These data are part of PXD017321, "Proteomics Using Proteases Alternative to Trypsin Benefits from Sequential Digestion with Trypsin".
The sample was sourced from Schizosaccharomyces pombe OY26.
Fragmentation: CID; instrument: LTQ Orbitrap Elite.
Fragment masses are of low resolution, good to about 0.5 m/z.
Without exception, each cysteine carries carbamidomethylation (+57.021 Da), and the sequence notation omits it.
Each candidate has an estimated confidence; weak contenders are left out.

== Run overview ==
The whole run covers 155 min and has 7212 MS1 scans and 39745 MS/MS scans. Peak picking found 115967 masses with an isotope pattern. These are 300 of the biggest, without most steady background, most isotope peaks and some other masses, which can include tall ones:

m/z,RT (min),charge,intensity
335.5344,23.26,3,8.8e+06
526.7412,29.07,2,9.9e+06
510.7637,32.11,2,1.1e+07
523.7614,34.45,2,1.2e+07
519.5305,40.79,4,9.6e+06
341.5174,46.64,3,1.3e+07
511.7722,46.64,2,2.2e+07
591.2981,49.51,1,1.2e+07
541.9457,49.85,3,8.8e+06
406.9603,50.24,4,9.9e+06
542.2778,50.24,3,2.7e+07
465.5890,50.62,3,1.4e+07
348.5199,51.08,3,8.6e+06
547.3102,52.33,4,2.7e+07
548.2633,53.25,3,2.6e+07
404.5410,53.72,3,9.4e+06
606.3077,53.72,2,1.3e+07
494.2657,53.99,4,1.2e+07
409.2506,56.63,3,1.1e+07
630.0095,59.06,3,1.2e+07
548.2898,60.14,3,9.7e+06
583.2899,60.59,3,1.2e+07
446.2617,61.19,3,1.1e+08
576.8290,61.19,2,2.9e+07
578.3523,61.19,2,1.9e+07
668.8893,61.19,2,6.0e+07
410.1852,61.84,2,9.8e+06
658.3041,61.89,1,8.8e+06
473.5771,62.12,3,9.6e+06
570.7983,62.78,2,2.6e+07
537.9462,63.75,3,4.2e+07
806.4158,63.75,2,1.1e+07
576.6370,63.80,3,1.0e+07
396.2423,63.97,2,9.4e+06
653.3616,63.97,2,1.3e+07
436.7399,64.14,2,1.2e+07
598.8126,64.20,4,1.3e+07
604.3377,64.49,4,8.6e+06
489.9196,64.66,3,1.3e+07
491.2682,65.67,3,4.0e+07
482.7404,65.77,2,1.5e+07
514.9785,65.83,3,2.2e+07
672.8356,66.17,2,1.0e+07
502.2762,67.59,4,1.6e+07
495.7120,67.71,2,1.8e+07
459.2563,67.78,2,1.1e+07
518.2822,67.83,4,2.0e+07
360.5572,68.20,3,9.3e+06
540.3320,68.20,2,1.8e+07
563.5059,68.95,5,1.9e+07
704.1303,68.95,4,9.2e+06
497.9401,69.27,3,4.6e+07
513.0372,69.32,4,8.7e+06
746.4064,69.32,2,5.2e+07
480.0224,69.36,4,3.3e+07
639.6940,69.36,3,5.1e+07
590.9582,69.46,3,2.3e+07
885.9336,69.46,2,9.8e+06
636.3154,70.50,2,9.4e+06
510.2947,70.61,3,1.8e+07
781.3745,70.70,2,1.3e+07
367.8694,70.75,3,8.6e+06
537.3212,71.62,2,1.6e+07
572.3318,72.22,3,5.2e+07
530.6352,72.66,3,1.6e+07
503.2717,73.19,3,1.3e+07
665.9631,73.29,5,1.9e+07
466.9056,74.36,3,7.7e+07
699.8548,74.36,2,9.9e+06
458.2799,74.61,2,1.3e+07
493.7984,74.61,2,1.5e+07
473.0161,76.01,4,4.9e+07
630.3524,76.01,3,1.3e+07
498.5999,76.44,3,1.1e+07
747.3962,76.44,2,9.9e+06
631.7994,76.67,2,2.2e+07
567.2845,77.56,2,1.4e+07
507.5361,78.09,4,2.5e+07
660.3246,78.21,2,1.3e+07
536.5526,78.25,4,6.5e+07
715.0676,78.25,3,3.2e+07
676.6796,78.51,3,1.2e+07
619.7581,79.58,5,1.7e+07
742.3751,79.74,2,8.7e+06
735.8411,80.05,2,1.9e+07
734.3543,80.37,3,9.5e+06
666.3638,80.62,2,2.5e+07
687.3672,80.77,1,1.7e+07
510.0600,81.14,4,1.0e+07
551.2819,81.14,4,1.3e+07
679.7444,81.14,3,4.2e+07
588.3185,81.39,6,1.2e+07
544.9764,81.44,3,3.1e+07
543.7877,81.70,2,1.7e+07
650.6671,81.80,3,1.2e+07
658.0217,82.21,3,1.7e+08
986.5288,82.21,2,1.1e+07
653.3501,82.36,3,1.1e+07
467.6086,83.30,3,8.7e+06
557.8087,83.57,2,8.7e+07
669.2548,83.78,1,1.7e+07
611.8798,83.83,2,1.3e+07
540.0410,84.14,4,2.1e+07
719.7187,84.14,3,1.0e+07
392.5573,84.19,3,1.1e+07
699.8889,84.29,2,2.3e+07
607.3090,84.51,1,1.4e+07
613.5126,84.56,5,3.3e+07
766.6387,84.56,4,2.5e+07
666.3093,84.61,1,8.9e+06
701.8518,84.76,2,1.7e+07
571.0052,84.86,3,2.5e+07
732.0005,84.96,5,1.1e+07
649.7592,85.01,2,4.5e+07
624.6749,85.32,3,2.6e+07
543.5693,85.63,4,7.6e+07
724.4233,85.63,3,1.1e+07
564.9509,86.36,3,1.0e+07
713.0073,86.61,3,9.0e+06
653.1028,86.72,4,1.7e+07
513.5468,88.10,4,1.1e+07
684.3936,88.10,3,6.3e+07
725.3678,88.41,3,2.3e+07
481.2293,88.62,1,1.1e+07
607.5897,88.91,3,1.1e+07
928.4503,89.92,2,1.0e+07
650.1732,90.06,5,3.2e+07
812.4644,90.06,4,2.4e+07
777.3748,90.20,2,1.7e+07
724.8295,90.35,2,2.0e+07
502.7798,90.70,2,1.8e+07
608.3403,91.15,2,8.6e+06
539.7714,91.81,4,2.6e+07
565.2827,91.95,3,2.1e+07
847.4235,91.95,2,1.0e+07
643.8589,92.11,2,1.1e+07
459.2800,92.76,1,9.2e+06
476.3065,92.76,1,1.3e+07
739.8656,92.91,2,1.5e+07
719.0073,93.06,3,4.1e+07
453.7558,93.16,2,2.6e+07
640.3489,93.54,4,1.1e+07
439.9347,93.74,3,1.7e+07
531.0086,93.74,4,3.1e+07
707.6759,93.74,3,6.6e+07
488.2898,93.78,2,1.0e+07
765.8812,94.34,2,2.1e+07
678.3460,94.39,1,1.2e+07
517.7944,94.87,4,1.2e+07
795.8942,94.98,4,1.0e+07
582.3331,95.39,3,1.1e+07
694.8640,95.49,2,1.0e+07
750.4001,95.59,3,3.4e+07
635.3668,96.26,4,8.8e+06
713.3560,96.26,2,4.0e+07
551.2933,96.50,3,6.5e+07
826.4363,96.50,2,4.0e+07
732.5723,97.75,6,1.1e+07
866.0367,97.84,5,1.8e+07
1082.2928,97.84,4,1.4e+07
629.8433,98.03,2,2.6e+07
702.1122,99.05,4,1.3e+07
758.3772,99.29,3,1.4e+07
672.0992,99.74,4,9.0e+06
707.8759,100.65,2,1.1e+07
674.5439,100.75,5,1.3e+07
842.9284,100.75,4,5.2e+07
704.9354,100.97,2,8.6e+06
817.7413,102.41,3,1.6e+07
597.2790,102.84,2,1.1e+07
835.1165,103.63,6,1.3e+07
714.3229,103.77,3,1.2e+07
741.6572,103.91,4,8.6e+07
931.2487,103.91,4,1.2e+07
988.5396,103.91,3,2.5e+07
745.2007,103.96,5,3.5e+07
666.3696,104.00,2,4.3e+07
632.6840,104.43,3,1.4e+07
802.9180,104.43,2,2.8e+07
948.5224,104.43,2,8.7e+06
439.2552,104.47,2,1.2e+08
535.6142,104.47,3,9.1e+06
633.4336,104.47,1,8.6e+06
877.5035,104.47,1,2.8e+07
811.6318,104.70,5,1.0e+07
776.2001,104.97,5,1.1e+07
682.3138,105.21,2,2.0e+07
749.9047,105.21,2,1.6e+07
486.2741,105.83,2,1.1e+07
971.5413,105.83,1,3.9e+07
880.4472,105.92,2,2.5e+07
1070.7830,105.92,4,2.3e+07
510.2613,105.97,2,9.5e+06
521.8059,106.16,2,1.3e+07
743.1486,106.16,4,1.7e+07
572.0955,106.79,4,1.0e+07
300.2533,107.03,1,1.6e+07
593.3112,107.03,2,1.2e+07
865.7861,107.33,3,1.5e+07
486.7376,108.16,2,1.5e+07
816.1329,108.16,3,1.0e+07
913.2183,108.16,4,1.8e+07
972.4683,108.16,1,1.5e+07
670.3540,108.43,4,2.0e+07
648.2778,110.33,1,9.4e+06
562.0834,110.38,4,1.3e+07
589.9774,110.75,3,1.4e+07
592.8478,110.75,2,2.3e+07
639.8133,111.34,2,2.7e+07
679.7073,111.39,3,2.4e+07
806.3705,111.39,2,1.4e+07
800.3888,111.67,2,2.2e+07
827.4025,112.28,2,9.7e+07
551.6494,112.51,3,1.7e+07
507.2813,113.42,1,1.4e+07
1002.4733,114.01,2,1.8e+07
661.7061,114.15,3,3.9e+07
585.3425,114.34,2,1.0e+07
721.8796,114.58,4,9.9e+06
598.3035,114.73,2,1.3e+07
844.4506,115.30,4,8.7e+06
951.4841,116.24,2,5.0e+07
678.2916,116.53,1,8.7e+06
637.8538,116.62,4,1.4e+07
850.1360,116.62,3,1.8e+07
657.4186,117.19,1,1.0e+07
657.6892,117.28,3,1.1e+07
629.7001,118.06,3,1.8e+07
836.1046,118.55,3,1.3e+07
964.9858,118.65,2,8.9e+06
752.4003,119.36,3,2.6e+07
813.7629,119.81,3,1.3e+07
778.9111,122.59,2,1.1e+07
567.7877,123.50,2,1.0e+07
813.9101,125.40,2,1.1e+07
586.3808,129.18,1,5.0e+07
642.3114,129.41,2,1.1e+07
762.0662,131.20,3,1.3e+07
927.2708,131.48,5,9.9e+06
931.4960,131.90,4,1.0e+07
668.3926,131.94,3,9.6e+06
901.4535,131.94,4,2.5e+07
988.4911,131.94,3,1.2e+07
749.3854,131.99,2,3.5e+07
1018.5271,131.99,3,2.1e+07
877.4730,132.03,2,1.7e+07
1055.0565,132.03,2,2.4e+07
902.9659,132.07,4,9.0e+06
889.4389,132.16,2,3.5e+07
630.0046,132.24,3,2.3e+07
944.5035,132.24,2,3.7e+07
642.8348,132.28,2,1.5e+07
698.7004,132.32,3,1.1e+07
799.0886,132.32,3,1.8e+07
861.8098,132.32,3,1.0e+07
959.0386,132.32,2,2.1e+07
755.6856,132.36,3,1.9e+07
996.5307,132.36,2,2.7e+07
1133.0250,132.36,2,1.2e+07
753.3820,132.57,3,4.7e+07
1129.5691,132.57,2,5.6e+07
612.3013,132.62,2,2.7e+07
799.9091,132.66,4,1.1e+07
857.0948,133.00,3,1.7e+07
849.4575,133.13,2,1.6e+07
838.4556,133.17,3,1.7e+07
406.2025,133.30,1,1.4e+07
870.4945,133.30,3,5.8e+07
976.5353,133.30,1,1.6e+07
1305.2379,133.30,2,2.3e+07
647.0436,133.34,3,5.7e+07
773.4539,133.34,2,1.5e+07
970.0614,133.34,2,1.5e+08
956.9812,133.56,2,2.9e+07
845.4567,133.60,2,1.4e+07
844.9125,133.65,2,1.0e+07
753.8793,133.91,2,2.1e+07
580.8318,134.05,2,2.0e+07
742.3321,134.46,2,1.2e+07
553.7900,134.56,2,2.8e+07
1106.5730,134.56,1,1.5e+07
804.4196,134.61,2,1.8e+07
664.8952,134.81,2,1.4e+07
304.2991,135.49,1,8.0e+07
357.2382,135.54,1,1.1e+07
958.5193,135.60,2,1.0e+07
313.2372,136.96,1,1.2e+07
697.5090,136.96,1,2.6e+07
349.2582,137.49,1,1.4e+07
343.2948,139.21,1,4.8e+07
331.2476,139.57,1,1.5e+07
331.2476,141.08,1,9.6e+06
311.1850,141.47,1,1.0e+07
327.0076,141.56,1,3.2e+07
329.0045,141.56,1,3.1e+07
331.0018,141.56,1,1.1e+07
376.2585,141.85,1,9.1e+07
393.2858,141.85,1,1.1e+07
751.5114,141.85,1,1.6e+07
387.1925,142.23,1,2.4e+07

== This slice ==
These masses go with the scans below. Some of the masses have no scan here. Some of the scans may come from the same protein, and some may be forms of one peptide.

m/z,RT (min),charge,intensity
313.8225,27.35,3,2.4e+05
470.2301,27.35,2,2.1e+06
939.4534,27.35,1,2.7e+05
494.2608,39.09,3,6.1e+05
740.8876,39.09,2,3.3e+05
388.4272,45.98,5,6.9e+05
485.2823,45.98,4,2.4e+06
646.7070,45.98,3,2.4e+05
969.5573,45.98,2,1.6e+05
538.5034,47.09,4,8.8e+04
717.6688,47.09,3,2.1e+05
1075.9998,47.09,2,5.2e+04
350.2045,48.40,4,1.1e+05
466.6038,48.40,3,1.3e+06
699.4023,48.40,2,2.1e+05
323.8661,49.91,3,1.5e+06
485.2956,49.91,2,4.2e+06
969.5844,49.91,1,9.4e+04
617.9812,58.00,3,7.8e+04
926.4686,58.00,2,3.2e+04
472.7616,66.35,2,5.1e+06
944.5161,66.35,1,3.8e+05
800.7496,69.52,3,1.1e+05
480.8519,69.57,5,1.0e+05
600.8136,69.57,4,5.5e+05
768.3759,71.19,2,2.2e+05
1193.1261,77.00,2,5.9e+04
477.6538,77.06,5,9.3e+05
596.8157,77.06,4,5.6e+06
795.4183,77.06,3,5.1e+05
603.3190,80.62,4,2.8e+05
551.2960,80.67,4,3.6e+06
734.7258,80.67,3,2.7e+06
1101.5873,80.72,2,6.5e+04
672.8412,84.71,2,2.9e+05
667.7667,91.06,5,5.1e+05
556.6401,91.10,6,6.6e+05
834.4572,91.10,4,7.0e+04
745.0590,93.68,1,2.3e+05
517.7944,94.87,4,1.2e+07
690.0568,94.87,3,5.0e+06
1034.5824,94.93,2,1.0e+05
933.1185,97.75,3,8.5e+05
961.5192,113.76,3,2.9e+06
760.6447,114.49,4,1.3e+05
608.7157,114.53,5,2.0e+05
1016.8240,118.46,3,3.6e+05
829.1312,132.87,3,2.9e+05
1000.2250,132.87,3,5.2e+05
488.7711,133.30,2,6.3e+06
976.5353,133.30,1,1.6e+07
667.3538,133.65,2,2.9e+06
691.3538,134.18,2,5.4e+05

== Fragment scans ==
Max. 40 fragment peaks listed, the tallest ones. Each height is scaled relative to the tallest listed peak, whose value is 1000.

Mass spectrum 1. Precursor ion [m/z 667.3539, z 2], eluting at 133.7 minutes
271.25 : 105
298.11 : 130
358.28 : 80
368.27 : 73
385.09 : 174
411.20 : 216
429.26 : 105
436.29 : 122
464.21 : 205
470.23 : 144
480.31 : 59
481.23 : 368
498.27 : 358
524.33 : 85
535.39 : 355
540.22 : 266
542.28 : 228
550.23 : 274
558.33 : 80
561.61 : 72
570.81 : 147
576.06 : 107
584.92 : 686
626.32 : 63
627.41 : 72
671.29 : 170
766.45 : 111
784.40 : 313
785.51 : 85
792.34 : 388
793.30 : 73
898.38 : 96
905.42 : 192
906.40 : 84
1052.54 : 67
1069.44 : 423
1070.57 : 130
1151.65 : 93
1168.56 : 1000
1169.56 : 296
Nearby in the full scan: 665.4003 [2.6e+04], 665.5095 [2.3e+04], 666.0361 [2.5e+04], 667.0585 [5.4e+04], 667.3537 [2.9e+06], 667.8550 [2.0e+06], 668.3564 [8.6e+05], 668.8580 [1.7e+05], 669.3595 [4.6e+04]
Interpretation: DISILELNNGVF (99%)
Peaks accounted for: 298.11 b3-H2O | 411.20 b4-H2O | 429.26 b4 | 436.29 y4 | 524.33 b5-H2O | 542.28 b5 | 550.23 y5 | 671.29 b6 | 766.45 b7-H2O | 784.40 b7 | 785.51 b7 M+1 | 792.34 y7 | 793.30 y7 M+1 | 898.38 b8 | 905.42 y8 | 906.40 y8 M+1 | 1052.54 b10-NH3 | 1069.44 b10 | 1070.57 b10 M+1 | 1151.65 b11-NH3 | 1168.56 b11 | 1169.56 b11 M+1

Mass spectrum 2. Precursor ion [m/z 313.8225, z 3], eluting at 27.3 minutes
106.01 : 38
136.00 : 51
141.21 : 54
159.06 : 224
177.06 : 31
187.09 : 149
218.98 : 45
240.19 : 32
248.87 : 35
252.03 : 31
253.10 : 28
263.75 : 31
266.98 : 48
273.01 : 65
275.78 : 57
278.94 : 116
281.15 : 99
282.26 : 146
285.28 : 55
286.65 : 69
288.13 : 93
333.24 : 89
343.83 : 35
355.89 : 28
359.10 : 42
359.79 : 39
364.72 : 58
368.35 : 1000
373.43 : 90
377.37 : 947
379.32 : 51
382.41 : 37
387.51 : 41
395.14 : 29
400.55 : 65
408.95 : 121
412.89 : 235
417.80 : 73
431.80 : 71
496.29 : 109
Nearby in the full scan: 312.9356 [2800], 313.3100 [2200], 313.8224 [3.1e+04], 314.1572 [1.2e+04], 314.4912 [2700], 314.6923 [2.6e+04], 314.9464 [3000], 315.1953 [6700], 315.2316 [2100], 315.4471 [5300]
Interpretation: DAEKYRAS (99%)
Peaks accounted for: 106.01 y1 | 136.00 immonium Y | 159.06 a2 or y2-H2O | 177.06 y2 | 187.09 b2 | 278.94 b7+++ | 288.13 a3 | 333.24 y3 | 368.35 y6-H2O++ | 373.43 b6-H2O++ | 377.37 y6++ | 408.95 b7-H2O++ | 412.89 y7++ | 496.29 y4

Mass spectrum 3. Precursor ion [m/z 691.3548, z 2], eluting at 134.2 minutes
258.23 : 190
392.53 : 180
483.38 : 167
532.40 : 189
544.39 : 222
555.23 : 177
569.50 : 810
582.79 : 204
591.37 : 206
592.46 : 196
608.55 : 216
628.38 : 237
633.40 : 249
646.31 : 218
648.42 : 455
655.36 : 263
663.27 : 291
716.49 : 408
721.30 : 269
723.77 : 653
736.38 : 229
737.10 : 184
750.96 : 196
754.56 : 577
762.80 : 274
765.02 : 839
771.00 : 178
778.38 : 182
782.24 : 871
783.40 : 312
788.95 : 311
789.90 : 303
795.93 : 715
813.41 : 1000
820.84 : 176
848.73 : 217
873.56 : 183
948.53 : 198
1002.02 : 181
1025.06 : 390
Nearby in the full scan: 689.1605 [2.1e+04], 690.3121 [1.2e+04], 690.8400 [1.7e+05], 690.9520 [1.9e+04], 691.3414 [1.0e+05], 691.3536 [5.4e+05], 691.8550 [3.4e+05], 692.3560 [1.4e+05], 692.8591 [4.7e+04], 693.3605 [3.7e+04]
Interpretation: DAIVAVFDLGGGTF (60%)
Peaks accounted for: 569.50 b6 | 716.49 b7 | 813.41 y8

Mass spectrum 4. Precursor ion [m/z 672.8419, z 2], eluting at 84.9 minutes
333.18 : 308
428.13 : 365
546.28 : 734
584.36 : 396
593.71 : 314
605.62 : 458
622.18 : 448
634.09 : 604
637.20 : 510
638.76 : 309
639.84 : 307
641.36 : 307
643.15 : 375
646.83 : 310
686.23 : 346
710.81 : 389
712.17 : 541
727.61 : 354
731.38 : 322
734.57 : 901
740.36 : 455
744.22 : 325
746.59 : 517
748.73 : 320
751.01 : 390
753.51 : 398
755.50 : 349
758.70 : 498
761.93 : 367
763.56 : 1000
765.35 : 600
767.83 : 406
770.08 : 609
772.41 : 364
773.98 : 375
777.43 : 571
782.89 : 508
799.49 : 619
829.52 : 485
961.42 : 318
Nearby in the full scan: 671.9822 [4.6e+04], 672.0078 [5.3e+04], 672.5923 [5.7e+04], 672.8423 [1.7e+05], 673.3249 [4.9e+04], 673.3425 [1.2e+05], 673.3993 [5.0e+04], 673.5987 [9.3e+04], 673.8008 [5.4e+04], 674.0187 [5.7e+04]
Interpretation: DVDADGIINVSAR (90%)
Peaks accounted for: 333.18 y3 | 546.28 y5 | 686.23 b7 | 772.41 y7 | 799.49 b8 | 829.52 y8

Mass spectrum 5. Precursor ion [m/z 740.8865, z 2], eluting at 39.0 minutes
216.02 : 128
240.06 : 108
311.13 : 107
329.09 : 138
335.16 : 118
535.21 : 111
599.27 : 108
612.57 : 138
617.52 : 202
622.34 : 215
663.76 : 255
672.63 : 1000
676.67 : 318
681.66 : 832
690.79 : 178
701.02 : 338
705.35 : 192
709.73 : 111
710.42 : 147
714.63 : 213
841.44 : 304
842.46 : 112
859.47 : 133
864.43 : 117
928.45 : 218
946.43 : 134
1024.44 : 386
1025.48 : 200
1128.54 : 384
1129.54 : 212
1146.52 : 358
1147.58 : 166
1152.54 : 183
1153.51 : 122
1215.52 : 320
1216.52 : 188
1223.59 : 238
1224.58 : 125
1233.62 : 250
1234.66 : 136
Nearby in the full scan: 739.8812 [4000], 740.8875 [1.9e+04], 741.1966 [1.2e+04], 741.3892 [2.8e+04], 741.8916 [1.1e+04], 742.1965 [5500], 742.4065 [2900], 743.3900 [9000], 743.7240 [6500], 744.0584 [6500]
Interpretation: EKAKCELSSLSKT (99%)
Peaks accounted for: 240.06 b2-H2O | 311.13 b3-H2O | 329.09 b3 | 335.16 y3 | 535.21 y5 | 599.27 b5-H2O | 612.57 y11++ | 622.34 y6 | 676.67 y12++ | 681.66 b12++ | 841.44 b7-H2O | 842.46 b7-H2O M+1 | 859.47 b7 | 864.43 y8 | 928.45 b8-H2O | 946.43 b8 | 1024.44 y9 | 1025.48 y9 M+1 | 1128.54 b10-H2O | 1146.52 b10 | 1147.58 b10 M+1 | 1152.54 y10 | 1153.51 y10 M+1 | 1215.52 b11-H2O | 1223.59 y11 | 1224.58 y11 M+1 | 1233.62 b11 | 1234.66 b11 M+1

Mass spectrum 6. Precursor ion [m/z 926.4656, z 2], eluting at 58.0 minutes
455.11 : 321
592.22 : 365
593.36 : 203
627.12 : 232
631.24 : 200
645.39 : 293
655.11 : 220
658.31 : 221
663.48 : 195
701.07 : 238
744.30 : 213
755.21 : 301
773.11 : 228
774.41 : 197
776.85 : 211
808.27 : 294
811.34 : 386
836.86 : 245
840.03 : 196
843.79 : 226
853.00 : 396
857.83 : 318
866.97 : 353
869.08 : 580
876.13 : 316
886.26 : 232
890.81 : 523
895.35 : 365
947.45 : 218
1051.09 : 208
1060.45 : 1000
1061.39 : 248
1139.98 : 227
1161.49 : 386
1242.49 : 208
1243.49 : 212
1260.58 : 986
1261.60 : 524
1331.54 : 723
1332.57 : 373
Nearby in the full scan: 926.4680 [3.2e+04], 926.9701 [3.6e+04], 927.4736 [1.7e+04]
Interpretation: DKATNKDSSITVAGSSGLT (99%)
Peaks accounted for: 592.22 y7 | 658.31 b6 | 755.21 b7-H2O | 774.41 y9-H2O | 866.97 b18++ | 869.08 y18++ | 947.45 b9 | 1060.45 b10 | 1061.39 b10 M+1 | 1161.49 b11 | 1242.49 b12-H2O | 1243.49 b12-NH3 | 1260.58 b12 | 1261.60 b12 M+1 | 1331.54 b13 | 1332.57 b13 M+1

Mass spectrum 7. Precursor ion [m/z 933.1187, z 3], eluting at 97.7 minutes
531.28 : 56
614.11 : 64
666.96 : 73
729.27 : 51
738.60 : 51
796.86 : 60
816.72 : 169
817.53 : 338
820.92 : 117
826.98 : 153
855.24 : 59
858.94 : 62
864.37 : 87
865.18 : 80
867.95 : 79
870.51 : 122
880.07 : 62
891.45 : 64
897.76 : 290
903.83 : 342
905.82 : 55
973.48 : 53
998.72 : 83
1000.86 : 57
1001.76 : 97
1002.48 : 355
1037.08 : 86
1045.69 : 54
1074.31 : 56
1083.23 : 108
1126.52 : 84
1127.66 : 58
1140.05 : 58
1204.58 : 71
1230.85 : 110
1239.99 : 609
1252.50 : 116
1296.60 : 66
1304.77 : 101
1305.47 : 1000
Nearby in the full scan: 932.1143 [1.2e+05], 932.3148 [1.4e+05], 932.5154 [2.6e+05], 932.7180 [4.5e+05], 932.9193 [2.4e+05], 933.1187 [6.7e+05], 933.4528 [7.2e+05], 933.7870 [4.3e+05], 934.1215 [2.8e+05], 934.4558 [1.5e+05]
Interpretation: DKATNKDSSITVAGSSGLTDSEIEAMVA (60%)
Peaks accounted for: 738.60 b15++ | 826.98 b25+++ | 870.51 b26+++ | 903.83 b27+++ | 1083.23 b22++ | 1230.85 b25-H2O++ | 1239.99 b25++ | 1305.47 b26++

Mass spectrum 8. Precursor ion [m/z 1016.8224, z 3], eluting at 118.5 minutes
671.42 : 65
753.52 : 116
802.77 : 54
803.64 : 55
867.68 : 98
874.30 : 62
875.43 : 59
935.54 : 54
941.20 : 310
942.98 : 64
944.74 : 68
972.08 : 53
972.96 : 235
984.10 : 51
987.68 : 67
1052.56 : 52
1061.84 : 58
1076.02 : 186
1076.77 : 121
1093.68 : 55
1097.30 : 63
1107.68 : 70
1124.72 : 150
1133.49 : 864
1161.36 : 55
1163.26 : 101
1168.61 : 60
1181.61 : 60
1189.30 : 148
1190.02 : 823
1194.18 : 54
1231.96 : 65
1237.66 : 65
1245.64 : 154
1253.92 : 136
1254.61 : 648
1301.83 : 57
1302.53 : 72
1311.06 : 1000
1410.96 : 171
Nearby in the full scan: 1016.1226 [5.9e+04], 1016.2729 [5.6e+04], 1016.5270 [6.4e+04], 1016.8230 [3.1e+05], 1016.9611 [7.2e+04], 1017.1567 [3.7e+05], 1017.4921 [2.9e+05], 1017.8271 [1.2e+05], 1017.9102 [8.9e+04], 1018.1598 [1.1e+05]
Interpretation: DISILELNNGVFEVRSTNGDTHLGGEDF (90%)
Peaks accounted for: 671.42 b6 | 753.52 y14++ | 802.77 y15++ | 867.68 y16++ | 941.20 y17++ | 944.74 b17++ | 1052.56 b10-NH3 | 1076.02 y20++ | 1133.49 y21++ | 1161.36 y11 | 1168.61 b11 | 1190.02 y22++ | 1253.92 y23++ or b23-H2O++ | 1311.06 y24++ | 1410.96 y26++

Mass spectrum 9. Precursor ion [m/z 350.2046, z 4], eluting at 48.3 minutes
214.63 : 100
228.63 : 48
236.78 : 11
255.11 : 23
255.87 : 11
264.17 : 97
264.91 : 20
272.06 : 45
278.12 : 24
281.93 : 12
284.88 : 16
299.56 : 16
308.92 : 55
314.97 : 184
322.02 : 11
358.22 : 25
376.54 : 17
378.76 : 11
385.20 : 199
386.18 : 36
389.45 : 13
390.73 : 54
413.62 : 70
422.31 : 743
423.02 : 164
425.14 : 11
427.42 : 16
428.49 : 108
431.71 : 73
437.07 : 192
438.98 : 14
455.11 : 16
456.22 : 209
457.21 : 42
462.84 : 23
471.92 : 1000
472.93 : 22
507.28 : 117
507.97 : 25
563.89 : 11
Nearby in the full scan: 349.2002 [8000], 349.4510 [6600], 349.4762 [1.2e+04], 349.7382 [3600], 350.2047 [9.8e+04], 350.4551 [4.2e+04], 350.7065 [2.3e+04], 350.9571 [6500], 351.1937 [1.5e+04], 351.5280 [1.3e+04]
Interpretation: DRLAVQRIREAA (99%)
Peaks accounted for: 255.11 b2-NH3 | 314.97 y8+++ | 358.22 y6++ | 385.20 b3 | 386.18 b3 M+1 | 422.31 y7++ | 428.49 y11+++ | 437.07 b11+++ | 456.22 b4 | 457.21 b4 M+1 | 471.92 y8++ | 507.28 y9++

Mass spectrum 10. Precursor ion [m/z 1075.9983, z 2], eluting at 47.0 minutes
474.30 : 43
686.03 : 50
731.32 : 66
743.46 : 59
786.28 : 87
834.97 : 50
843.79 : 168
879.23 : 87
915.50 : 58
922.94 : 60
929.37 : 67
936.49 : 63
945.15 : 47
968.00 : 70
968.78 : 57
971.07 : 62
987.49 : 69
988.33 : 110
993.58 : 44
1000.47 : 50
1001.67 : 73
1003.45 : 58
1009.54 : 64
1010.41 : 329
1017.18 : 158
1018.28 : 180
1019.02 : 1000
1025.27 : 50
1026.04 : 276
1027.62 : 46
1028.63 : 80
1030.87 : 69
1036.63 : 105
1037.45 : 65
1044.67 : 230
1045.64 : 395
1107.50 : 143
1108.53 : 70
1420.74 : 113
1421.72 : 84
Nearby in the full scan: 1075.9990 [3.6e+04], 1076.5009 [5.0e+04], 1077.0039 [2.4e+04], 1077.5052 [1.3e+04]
Interpretation: DMARKEAIENGNRAESVCT (99%)
Peaks accounted for: 474.30 b4 | 731.32 b6 | 843.79 b15++ | 915.50 b8 | 936.49 y8 | 993.58 y9 | 1027.62 b9-NH3 | 1044.67 b9 | 1107.50 y10 | 1108.53 y10 M+1 | 1420.74 y13 | 1421.72 y13 M+1

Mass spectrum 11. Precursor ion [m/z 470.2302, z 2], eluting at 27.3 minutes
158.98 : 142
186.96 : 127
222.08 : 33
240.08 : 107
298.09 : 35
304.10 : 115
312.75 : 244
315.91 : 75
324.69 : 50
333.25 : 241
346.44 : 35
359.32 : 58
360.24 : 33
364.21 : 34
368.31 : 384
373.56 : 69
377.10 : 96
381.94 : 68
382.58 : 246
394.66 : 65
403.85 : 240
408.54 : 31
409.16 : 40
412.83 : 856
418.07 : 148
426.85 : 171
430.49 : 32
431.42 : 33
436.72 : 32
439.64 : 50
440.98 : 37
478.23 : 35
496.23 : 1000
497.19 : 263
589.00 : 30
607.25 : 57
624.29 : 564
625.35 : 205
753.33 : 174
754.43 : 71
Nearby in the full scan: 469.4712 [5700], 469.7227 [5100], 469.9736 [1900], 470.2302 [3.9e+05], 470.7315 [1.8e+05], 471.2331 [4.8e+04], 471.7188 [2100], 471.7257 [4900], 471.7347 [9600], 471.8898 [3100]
The same neutral mass as scan 2, at another charge and at about the same time. Recurring here: that scan's b2, y3, y4, y6++ and y7++.
Interpretation: DAEKYRAS (99%)
Peaks accounted for: 158.98 a2 or y2-H2O | 186.96 b2 | 298.09 b3-H2O | 312.75 y5++ | 333.25 y3 | 368.31 y6-H2O++ | 377.10 y6++ | 403.85 y7-H2O++ | 412.83 y7++ | 478.23 y4-H2O | 496.23 y4 | 497.19 y4 M+1 | 624.29 y5 | 625.35 y5 M+1 | 753.33 y6 | 754.43 y6 M+1

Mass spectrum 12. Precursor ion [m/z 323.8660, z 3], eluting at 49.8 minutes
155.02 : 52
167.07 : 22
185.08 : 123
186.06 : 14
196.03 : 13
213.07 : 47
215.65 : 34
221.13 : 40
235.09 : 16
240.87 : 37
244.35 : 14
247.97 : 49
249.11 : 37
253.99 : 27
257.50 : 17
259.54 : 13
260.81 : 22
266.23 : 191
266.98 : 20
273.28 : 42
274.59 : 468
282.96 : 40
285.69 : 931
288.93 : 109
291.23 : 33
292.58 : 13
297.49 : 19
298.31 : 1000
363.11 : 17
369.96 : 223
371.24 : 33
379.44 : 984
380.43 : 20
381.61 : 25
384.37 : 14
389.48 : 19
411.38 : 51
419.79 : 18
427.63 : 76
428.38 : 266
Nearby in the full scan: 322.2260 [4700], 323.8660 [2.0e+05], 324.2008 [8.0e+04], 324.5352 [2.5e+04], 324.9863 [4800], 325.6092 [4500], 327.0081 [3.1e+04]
Interpretation: DPLVRRTI (90%)
Peaks accounted for: 185.08 a2 | 213.07 b2 | 273.28 y4++ | 285.69 y7+++ | 291.23 b5++ | 298.31 a3 | 379.44 y6++

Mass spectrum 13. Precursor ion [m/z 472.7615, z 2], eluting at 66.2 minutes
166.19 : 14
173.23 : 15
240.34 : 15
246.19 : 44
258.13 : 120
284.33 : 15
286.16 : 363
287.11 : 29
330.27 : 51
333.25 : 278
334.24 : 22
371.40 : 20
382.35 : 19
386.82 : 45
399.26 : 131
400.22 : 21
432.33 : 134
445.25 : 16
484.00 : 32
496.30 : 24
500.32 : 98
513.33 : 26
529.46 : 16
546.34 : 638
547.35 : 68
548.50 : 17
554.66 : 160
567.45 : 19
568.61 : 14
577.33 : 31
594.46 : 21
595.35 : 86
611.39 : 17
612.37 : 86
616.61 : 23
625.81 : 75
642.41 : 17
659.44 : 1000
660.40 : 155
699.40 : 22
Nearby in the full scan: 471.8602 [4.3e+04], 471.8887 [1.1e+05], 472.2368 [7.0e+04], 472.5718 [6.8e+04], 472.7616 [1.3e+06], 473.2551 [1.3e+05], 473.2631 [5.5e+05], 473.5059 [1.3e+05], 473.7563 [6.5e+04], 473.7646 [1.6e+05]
Against scan 4, this peptide measures about 400.16 Da lighter. Shared peaks include that scan's y3 and y5. Moved by the same mass: that scan's b7 to 286.16 (b3 here), b8 to 399.26 (b4 here).
Interpretation: DGIINVSAR (99%)
Peaks accounted for: 246.19 y2 | 258.13 a3 | 286.16 b3 | 330.27 y6++ | 333.25 y3 | 386.82 y7++ | 399.26 b4 | 400.22 b4 M+1 | 432.33 y4 | 496.30 b5-NH3 | 513.33 b5 | 546.34 y5 | 547.35 y5 M+1 | 594.46 b6-H2O | 595.35 b6-NH3 | 612.37 b6 | 659.44 y6 | 660.40 y6 M+1 | 699.40 b7

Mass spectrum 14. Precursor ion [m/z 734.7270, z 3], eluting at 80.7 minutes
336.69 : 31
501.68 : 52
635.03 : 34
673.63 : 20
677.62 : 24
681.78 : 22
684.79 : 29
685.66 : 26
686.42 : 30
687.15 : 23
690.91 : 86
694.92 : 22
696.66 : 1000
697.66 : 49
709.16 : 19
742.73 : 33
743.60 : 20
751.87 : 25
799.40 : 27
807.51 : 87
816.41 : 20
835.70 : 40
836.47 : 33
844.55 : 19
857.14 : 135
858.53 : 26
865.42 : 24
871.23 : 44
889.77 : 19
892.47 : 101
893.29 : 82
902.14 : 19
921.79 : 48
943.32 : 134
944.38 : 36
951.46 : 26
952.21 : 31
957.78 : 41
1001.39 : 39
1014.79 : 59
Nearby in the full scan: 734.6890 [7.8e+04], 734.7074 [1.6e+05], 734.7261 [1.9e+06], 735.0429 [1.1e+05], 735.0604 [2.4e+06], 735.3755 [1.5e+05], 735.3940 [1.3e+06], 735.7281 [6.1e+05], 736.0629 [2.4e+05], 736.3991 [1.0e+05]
Interpretation: DGQTAVEIRVFQGERELVR (90%)
Peaks accounted for: 694.92 y11++ | 696.66 y18+++ | 858.53 y7 | 865.42 y14++ | 892.47 y15-NH3++ or y15-H2O++ | 951.46 y16++ | 1014.79 b18++

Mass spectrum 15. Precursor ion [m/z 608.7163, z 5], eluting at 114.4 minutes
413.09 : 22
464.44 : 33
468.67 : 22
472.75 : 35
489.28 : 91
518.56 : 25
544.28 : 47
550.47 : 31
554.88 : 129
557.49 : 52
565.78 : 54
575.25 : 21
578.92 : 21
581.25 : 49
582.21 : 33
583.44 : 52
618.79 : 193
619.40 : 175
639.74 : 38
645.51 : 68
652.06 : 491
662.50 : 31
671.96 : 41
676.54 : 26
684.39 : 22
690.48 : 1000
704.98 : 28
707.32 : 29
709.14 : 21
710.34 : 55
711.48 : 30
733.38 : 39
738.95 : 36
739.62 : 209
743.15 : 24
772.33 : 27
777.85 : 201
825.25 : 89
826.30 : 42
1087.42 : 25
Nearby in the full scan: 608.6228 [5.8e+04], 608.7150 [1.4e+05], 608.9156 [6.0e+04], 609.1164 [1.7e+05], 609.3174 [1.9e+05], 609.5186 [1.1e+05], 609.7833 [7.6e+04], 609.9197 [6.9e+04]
Interpretation: DTHLGGEDFDVALVRHIVETFKKNEGL (90%)
Peaks accounted for: 581.25 b6 | 618.79 y16+++ | 652.06 y17+++ | 690.48 y18+++ | 710.34 b7 | 711.48 b7 M+1 | 777.85 y20+++ or y13-NH3++ | 825.25 b8 | 826.30 b8 M+1 | 1087.42 b10

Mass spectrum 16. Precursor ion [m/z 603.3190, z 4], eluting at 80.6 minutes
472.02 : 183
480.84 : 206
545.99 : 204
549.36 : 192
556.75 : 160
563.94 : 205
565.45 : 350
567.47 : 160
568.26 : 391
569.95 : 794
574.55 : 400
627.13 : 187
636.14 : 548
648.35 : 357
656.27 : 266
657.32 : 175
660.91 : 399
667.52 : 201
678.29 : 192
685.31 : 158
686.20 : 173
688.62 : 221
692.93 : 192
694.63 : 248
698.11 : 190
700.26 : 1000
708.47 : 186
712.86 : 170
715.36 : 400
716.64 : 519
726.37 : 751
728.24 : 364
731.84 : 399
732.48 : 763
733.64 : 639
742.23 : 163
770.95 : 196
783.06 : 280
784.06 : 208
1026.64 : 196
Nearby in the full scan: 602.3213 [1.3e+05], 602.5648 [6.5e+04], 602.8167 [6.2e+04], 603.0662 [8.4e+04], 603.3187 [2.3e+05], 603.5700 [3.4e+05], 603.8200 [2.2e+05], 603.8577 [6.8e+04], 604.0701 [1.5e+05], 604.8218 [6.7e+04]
Interpretation: unassigned

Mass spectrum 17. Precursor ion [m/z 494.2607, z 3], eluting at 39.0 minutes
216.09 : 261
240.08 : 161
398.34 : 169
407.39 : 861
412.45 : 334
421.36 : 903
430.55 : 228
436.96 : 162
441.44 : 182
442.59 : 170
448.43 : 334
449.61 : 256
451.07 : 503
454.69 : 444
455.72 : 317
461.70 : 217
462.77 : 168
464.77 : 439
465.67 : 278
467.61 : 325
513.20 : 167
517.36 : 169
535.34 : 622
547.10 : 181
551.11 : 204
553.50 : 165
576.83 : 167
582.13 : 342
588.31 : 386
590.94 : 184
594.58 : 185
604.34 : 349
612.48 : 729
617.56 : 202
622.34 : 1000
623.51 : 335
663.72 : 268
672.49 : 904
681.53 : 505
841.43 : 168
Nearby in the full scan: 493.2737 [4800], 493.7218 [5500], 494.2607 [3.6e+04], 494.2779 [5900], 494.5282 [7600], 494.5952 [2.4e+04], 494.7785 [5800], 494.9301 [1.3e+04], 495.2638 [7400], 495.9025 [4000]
Same neutral mass as scan 5, at another charge and at about the same time. Recurring here: that scan's b12++, y5, y6 and y11++.
Interpretation: EKAKCELSSLSKT (99%)
Peaks accounted for: 240.08 b2-H2O | 430.55 b7++ | 448.43 y4 | 454.69 b12+++ | 513.20 y9++ | 517.36 b9++ or y5-H2O | 535.34 y5 | 576.83 y10++ | 612.48 y11++ | 617.56 b11++ | 622.34 y6 | 623.51 y6 M+1 | 681.53 b12++ | 841.43 b7-H2O

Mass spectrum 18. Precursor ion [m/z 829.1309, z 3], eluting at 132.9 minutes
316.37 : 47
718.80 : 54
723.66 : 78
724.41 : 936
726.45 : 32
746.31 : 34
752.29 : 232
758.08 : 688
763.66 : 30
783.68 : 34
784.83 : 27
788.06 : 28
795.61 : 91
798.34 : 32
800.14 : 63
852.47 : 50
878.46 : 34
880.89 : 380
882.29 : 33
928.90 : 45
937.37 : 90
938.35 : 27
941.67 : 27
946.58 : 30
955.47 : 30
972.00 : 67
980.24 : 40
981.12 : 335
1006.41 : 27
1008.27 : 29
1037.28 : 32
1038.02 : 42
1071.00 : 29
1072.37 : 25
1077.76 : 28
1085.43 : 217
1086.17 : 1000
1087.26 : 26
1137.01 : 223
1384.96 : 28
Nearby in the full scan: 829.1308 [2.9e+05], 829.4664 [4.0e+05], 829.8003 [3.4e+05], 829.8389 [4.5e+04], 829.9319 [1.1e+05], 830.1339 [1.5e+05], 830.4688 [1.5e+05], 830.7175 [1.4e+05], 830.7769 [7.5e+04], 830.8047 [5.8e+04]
Interpretation: DVTPLSLGIETLGGVFTRLINRN (90%)
Peaks accounted for: 316.37 b3 | 724.41 y20+++ | 726.45 b7 | 758.08 y21+++ | 783.68 b8 | 795.61 y14++ | 852.47 y15++ | 880.89 y16++ | 937.37 y17++ | 1037.28 y19++ | 1085.43 y20++

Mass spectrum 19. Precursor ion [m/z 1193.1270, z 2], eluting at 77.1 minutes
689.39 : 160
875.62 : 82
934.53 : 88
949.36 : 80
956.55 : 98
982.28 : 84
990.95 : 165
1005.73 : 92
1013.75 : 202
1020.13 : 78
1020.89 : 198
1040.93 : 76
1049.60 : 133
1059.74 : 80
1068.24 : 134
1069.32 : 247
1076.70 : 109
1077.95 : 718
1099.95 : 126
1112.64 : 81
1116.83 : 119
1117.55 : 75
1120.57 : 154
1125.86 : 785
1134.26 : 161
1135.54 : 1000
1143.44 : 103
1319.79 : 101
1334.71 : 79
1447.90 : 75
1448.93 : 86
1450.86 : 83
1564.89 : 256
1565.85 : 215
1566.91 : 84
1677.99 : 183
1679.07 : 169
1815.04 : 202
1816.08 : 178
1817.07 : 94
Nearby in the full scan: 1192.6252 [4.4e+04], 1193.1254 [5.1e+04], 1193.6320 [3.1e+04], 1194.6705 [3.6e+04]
Interpretation: DATGPKHINMEISRAQFEKLV at M+1 (98%)
Peaks accounted for: 689.39 b7-H2O | 875.62 b16++ | 934.53 b9 | 1013.75 b18++ | 1020.89 y17++ | 1059.74 y9-H2O | 1077.95 b19++ | 1099.95 y19++ | 1134.26 b20++ | 1135.54 y20++ | 1319.79 y11 | 1450.86 y12 | 1564.89 y13 | 1565.85 y13 M+1 | 1677.99 y14 | 1679.07 y14 M+1 | 1815.04 y15 | 1816.08 y15 M+1

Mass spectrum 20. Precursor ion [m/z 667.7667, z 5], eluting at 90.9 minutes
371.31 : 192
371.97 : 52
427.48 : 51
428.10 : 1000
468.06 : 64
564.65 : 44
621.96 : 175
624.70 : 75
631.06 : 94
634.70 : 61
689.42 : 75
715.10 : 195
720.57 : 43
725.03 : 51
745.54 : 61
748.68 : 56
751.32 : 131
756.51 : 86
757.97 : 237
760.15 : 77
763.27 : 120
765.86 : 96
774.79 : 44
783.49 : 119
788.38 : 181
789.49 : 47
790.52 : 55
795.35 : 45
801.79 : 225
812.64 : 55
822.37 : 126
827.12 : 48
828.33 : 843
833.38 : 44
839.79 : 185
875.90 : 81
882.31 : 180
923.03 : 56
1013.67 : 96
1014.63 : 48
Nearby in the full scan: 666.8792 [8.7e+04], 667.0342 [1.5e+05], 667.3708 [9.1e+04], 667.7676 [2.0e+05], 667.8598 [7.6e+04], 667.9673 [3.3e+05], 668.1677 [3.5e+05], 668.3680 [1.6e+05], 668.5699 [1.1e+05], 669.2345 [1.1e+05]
Interpretation: DATGPKHINMEISRAQFEKLVDPLVRRTI (90%)
Peaks accounted for: 371.31 y3-H2O | 428.10 y7++ | 689.42 b7-H2O | 756.51 b20+++ | 875.90 b16++ | 1013.67 b18++

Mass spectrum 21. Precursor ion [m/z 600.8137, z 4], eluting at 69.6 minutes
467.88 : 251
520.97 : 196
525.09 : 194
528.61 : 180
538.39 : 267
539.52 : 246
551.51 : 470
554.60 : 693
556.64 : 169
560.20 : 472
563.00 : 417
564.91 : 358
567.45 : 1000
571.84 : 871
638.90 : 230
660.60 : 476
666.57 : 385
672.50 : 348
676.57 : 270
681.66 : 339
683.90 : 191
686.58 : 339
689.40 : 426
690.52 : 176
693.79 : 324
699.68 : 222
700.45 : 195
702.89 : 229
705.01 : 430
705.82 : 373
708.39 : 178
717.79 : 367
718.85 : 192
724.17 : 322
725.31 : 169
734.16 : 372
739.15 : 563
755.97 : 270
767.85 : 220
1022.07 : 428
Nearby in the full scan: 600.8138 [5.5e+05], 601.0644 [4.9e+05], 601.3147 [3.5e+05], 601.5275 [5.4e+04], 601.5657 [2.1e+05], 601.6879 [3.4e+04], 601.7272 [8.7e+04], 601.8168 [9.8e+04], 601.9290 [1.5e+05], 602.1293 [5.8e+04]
Interpretation: DATGPKHINM[+15.9949]EISRAQFEKLV (90%)
Peaks accounted for: 467.88 b9++ | 660.60 y11++ | 681.66 b18+++ | 724.17 b19+++ | 734.16 y12++

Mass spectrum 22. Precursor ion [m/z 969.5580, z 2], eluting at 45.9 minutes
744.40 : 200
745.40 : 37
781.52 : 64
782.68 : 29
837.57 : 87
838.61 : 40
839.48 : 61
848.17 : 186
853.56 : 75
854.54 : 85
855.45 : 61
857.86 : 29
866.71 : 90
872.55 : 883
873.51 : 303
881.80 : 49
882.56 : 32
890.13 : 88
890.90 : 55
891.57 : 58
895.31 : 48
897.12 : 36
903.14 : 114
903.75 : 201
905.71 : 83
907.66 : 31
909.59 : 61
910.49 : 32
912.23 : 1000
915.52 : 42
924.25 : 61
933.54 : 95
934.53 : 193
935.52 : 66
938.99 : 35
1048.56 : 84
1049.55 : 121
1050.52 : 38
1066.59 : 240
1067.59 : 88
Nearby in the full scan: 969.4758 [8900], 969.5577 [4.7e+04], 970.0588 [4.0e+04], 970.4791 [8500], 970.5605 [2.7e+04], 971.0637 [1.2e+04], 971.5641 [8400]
Interpretation: DPLVRRTIDPCKRALK (90%)
Peaks accounted for: 854.54 y7-H2O or y14-H2O++ | 872.55 y7 | 873.51 y7 M+1 | 912.23 y15++ | 933.54 b8-H2O | 934.53 b8-NH3 | 935.52 b8-NH3 M+1 | 1048.56 b9-H2O | 1049.55 b9-NH3 | 1050.52 b9-NH3 M+1 | 1066.59 b9 | 1067.59 b9 M+1

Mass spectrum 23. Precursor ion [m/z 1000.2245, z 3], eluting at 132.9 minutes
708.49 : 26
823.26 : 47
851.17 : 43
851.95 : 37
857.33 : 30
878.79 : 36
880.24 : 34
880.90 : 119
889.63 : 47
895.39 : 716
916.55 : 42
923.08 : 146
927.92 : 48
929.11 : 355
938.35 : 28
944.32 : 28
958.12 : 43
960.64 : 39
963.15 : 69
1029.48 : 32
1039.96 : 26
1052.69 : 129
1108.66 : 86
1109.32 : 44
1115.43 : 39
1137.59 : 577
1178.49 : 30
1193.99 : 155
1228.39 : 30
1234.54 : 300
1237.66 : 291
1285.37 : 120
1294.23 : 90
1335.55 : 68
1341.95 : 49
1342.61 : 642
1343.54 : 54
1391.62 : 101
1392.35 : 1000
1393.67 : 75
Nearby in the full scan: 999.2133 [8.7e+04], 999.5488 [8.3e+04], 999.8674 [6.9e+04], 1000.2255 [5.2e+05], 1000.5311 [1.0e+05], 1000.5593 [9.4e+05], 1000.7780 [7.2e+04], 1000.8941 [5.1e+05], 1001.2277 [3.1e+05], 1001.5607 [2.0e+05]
Relative to scan 18, the neutral mass is about 513.28 Da heavier. The two peak together, so the shorter may have broken off the longer in the ion source. Shifted by that mass, divided by the ion's charge: that scan's y16++ to 1137.59 (y21++ here), y17++ to 1193.99 (y22++ here), y19++ to 1294.23 (y24++ here), y20+++ to 895.39 (y25+++ here).
Interpretation: DVTPLSLGIETLGGVFTRLINRNTTIPT (99%)
Peaks accounted for: 708.49 b7-H2O | 880.90 y16++ | 895.39 y25+++ | 916.55 y8 | 923.08 y26-H2O+++ | 929.11 b18++ or y26+++ | 1029.48 y9 | 1108.66 y20++ or b11-H2O | 1137.59 y21++ | 1193.99 y22++ | 1234.54 b23++ | 1237.66 y23++ | 1294.23 y24++ | 1342.61 y25++ | 1391.62 b26++

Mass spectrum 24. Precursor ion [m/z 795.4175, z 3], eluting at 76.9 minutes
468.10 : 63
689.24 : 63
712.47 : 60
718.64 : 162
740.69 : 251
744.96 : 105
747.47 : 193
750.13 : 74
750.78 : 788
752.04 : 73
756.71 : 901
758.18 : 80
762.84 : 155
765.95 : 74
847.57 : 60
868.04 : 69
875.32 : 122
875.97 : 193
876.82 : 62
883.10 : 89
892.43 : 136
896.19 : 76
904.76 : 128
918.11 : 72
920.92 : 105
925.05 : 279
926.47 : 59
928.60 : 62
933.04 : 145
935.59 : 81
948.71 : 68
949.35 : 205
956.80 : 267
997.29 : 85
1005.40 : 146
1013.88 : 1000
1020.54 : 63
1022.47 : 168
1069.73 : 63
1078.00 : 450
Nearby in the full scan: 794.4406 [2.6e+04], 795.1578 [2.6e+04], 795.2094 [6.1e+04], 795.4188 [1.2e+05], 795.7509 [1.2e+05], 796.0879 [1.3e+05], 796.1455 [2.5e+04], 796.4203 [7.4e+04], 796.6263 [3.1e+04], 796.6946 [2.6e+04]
Interpretation: DATGPKHINMEISRAQFEKLV (90%)
Peaks accounted for: 756.71 b20+++ | 875.32 b16++ | 949.35 b17++ | 1013.88 b18++ | 1020.54 y17++ | 1078.00 b19++

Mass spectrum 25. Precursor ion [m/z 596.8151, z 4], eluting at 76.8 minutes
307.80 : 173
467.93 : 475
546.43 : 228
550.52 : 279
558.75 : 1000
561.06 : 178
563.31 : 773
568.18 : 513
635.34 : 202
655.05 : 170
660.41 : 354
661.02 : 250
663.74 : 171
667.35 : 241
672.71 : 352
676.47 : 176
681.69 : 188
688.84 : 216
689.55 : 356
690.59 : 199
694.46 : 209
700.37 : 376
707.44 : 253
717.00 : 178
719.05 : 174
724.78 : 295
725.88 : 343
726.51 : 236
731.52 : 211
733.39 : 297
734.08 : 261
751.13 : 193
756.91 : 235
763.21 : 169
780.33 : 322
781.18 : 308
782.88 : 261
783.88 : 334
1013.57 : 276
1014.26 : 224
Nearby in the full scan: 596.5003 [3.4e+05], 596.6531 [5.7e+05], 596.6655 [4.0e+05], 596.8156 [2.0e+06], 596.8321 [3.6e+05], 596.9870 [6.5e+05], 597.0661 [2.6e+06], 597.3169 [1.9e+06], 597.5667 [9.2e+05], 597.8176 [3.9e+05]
Compared with scan 21, the neutral mass is about 15.99 Da lighter. The peaks in common include that scan's b9++ and y11++. Shifted by that mass, divided by the ion's charge: scan 21's b19+++ to 719.05, y12++ to 725.88.
Interpretation: DATGPKHINMEISRAQFEKLV (99%)
Peaks accounted for: 467.93 b9++ | 635.34 y5 | 660.41 y11++ | 688.84 b13-H2O++ | 707.44 b7 | 717.00 y12-H2O++ | 719.05 b19+++ | 725.88 y12++ | 763.21 y6 | 782.88 y13++ | 1013.57 b18++

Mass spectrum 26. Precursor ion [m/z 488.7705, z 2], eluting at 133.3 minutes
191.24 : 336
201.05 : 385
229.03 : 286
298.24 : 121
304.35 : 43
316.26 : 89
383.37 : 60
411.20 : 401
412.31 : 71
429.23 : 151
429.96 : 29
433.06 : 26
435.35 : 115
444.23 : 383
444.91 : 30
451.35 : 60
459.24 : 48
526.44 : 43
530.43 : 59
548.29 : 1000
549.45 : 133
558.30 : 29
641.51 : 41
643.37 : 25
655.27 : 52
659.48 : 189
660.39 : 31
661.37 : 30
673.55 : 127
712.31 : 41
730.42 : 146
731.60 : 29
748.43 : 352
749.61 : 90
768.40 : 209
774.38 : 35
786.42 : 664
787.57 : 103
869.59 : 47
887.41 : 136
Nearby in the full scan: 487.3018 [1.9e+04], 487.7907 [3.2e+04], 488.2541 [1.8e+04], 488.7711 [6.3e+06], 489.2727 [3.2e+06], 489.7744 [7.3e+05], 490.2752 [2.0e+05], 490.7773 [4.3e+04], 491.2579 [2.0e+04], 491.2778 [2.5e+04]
Interpretation: DISLPFITA (99%)
Peaks accounted for: 191.24 y2 | 201.05 a2 | 229.03 b2 | 298.24 b3-H2O | 304.35 y3 | 316.26 b3 | 411.20 b4-H2O | 412.31 b4-H2O M+1 | 429.23 b4 | 451.35 y4 | 526.44 b5 | 530.43 y5-H2O | 548.29 y5 | 549.45 y5 M+1 | 643.37 y6-H2O | 655.27 b6-H2O | 673.55 b6 | 730.42 y7-H2O | 731.60 y7-H2O M+1 | 748.43 y7 | 749.61 y7 M+1 | 768.40 b7-H2O | 786.42 b7 | 787.57 b7 M+1 | 869.59 b8-H2O | 887.41 b8

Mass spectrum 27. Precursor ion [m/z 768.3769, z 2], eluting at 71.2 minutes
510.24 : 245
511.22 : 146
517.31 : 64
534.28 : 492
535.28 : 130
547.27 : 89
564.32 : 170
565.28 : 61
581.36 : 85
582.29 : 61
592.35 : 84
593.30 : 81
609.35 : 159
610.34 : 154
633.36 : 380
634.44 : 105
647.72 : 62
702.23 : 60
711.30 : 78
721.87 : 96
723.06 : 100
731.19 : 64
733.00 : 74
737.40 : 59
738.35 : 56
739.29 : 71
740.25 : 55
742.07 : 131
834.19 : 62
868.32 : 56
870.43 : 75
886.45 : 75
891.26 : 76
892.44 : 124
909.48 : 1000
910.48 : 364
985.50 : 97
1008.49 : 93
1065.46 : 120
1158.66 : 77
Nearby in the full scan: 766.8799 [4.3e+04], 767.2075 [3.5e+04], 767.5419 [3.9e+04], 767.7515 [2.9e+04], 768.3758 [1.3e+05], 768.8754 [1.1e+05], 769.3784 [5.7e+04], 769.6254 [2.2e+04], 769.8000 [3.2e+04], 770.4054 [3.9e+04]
Interpretation: ELNNGVFEVRSTNG (99%)
Peaks accounted for: 510.24 b5-H2O | 517.31 y5-NH3 | 534.28 y5 | 535.28 y5 M+1 | 581.36 y11-H2O++ | 609.35 b6-H2O | 633.36 y6 | 634.44 y6 M+1 | 886.45 b8-NH3 | 892.44 y8-NH3 | 909.48 y8 | 910.48 y8 M+1 | 985.50 b9-NH3 | 1008.49 y9 | 1065.46 y10 | 1158.66 b10

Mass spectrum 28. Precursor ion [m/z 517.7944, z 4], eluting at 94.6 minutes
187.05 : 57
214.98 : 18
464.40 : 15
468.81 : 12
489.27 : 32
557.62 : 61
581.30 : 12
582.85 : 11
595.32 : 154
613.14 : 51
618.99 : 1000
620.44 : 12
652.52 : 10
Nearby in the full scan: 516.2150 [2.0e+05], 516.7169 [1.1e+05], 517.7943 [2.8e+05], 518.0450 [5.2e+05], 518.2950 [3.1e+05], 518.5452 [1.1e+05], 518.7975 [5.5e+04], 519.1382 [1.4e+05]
Interpretation: DVALVRHIVETFKKNEGL (90%)
Peaks accounted for: 187.05 a2 | 595.32 y15+++ | 618.99 y16+++

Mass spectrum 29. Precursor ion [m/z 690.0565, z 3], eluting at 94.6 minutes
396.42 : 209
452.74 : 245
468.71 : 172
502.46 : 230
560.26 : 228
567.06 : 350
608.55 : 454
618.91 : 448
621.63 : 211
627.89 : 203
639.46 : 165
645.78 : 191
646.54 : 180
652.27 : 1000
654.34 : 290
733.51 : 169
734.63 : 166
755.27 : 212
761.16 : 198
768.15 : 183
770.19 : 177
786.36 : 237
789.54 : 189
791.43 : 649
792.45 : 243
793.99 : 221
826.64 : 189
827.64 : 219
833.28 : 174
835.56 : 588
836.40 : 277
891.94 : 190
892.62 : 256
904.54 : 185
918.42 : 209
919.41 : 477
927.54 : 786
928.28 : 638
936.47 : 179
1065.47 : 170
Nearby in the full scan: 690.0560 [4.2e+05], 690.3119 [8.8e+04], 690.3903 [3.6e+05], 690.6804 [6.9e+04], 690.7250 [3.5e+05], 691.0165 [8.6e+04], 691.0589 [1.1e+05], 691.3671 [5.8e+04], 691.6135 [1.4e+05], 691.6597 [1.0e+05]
Interpretation: DVALVRHIVETFKKNEGL (99%)
Peaks accounted for: 396.42 b7++ | 452.74 b8++ | 468.71 y8++ | 502.46 b9++ | 560.26 y5 | 567.06 b10++ | 608.55 b11-H2O++ | 618.91 y16+++ | 639.46 y11++ | 654.34 b6 | 755.27 b13++ | 786.36 y13++ | 791.43 b7 | 792.45 b7 M+1 | 835.56 y7 or y14++ | 891.94 y15++ | 904.54 b8 | 918.42 y8-H2O or y16-H2O++ | 927.54 y16++ | 936.47 y8 | 1065.47 y9

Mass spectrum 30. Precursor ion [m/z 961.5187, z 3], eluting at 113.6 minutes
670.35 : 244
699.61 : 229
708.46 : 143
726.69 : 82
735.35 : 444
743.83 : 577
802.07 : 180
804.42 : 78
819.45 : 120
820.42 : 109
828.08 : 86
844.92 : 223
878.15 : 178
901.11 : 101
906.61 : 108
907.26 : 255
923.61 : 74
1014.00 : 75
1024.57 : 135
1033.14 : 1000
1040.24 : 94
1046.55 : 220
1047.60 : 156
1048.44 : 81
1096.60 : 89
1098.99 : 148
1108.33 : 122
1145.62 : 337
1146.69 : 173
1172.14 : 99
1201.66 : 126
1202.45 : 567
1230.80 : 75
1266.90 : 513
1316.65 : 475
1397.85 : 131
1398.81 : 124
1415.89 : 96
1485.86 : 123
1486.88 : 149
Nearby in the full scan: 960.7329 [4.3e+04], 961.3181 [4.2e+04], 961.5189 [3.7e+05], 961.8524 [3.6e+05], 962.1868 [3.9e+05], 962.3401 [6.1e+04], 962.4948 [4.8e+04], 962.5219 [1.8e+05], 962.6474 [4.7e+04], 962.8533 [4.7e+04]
Interpretation: DNKLIGNFQLTGIAPAPKGQPQIEVSF (60%)
Peaks accounted for: 699.61 y13++ | 735.35 y14++ | 743.83 b14++ | 819.45 y7 | 906.61 b26+++ | 923.61 y26+++ | 1145.62 b22++ | 1201.66 b23++ | 1397.85 y13 | 1398.81 y13 M+1 | 1485.86 b14

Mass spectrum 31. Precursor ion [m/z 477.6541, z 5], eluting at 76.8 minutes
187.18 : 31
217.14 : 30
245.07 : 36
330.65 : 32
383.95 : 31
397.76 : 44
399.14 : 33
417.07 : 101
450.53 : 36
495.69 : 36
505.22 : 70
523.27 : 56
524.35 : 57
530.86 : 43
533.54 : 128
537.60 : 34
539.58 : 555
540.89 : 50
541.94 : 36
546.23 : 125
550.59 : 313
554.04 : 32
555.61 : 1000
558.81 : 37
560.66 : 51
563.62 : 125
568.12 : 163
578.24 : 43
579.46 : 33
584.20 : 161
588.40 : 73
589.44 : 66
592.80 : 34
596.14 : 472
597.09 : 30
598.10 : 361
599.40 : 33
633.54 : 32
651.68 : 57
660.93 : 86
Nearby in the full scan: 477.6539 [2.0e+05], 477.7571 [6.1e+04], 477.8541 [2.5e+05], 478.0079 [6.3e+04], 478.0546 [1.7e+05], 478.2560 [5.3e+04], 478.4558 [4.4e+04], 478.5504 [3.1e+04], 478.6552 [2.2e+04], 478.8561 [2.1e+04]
Interpretation: DATGPKHINMEISRAQFEKLV (90%)
Peaks accounted for: 187.18 b2 | 533.54 b10++ | 539.58 y9++ | 584.20 b16+++ | 596.14 y10++ | 598.10 b11++

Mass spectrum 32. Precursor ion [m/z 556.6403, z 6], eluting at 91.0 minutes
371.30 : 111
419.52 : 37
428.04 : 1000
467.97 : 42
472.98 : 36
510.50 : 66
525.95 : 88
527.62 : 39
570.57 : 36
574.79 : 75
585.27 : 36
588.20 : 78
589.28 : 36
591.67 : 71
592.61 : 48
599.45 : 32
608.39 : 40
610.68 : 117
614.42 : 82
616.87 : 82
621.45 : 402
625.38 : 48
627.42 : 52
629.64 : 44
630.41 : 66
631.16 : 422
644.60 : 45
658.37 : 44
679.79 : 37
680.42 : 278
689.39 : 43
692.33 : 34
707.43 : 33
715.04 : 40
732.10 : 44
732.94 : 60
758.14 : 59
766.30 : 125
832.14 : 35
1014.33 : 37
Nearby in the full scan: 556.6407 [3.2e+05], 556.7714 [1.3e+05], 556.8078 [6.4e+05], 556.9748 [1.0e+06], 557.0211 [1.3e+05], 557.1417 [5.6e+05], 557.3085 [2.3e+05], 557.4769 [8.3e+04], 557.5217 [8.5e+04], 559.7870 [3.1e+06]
Interpretation: DATGPKHINMEISRAQFEKLVDPLVRRTI (90%)
Peaks accounted for: 371.30 y3-H2O | 428.04 y7++ | 644.60 y5 | 707.43 b7

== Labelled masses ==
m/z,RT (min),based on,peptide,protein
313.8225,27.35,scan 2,DAEKYRAS,ssc1
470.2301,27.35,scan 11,DAEKYRAS,ssc1
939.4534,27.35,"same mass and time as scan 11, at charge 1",DAEKYRAS,ssc1
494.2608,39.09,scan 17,EKAKCELSSLSKT,ssc1
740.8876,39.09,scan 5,EKAKCELSSLSKT,ssc1
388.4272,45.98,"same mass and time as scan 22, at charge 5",DPLVRRTIDPCKRALK,ssc1
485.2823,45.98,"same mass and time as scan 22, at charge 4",DPLVRRTIDPCKRALK,ssc1
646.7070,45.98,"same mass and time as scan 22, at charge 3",DPLVRRTIDPCKRALK,ssc1
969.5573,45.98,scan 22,DPLVRRTIDPCKRALK,ssc1
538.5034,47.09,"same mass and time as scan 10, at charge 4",DMARKEAIENGNRAESVCT,ssc1
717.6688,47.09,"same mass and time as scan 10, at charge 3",DMARKEAIENGNRAESVCT,ssc1
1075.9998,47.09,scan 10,DMARKEAIENGNRAESVCT,ssc1
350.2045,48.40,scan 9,DRLAVQRIREAA,ssc1
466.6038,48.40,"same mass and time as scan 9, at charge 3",DRLAVQRIREAA,ssc1
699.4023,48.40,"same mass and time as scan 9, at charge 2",DRLAVQRIREAA,ssc1
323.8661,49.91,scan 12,DPLVRRTI,ssc1
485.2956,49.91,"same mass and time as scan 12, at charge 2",DPLVRRTI,ssc1
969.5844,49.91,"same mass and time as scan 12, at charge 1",DPLVRRTI,ssc1
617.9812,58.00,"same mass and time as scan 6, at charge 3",DKATNKDSSITVAGSSGLT,ssc1
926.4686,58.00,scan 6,DKATNKDSSITVAGSSGLT,ssc1
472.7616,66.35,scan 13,DGIINVSAR,ssc1
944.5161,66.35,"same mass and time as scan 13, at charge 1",DGIINVSAR,ssc1
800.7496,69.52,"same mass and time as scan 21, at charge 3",DATGPKHINM[+15.9949]EISRAQFEKLV,ssc1
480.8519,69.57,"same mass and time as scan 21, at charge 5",DATGPKHINM[+15.9949]EISRAQFEKLV,ssc1
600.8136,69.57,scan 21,DATGPKHINM[+15.9949]EISRAQFEKLV,ssc1
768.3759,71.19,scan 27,ELNNGVFEVRSTNG,ssc1
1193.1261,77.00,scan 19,DATGPKHINMEISRAQFEKLV at M+1,ssc1
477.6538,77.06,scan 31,DATGPKHINMEISRAQFEKLV,ssc1
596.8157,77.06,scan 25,DATGPKHINMEISRAQFEKLV,ssc1
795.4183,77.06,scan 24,DATGPKHINMEISRAQFEKLV,ssc1
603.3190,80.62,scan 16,unassigned,-
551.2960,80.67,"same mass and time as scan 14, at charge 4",DGQTAVEIRVFQGERELVR,ssc1
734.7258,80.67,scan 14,DGQTAVEIRVFQGERELVR,ssc1
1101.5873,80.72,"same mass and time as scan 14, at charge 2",DGQTAVEIRVFQGERELVR,ssc1
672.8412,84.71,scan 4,DVDADGIINVSAR,ssc1
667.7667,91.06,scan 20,DATGPKHINMEISRAQFEKLVDPLVRRTI,ssc1
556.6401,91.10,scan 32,DATGPKHINMEISRAQFEKLVDPLVRRTI,ssc1
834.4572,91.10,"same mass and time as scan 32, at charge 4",DATGPKHINMEISRAQFEKLVDPLVRRTI,ssc1
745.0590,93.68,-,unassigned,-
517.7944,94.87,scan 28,DVALVRHIVETFKKNEGL,ssc1
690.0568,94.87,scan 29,DVALVRHIVETFKKNEGL,ssc1
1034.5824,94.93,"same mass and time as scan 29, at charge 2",DVALVRHIVETFKKNEGL,ssc1
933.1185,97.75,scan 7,DKATNKDSSITVAGSSGLTDSEIEAMVA (uncertain),"ssc1, if the peptide is right"
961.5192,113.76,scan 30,DNKLIGNFQLTGIAPAPKGQPQIEVSF (uncertain),"ssc1, if the peptide is right"
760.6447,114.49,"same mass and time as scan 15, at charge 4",DTHLGGEDFDVALVRHIVETFKKNEGL,ssc1
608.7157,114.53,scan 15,DTHLGGEDFDVALVRHIVETFKKNEGL,ssc1
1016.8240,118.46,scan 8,DISILELNNGVFEVRSTNGDTHLGGEDF,ssc1
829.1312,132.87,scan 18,DVTPLSLGIETLGGVFTRLINRN,ssc1
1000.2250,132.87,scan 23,DVTPLSLGIETLGGVFTRLINRNTTIPT,ssc1
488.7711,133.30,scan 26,DISLPFITA,ssc1
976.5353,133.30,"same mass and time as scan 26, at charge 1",DISLPFITA,ssc1
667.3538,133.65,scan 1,DISILELNNGVF,ssc1
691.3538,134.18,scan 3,DAIVAVFDLGGGTF (uncertain),"ssc1, if the peptide is right"

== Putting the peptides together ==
- Scans 1, 2, 4, 5, 6, 8, 9, 10, 11, 12, 13, 14, 15, 17, 18, 19, 20, 21, 22, 23, 24, 25, 26, 27, 28, 29, 31 and 32: 20 peptides of Iron-sulfur cluster biogenesis chaperone, mitochondrial (ssc1, P22774). These scans cover residues 248-293, 298-368, 436-463, 474-492, 520-551 and 561-587 of its 674 residues. Scans 3, 7 and 30 may belong here too.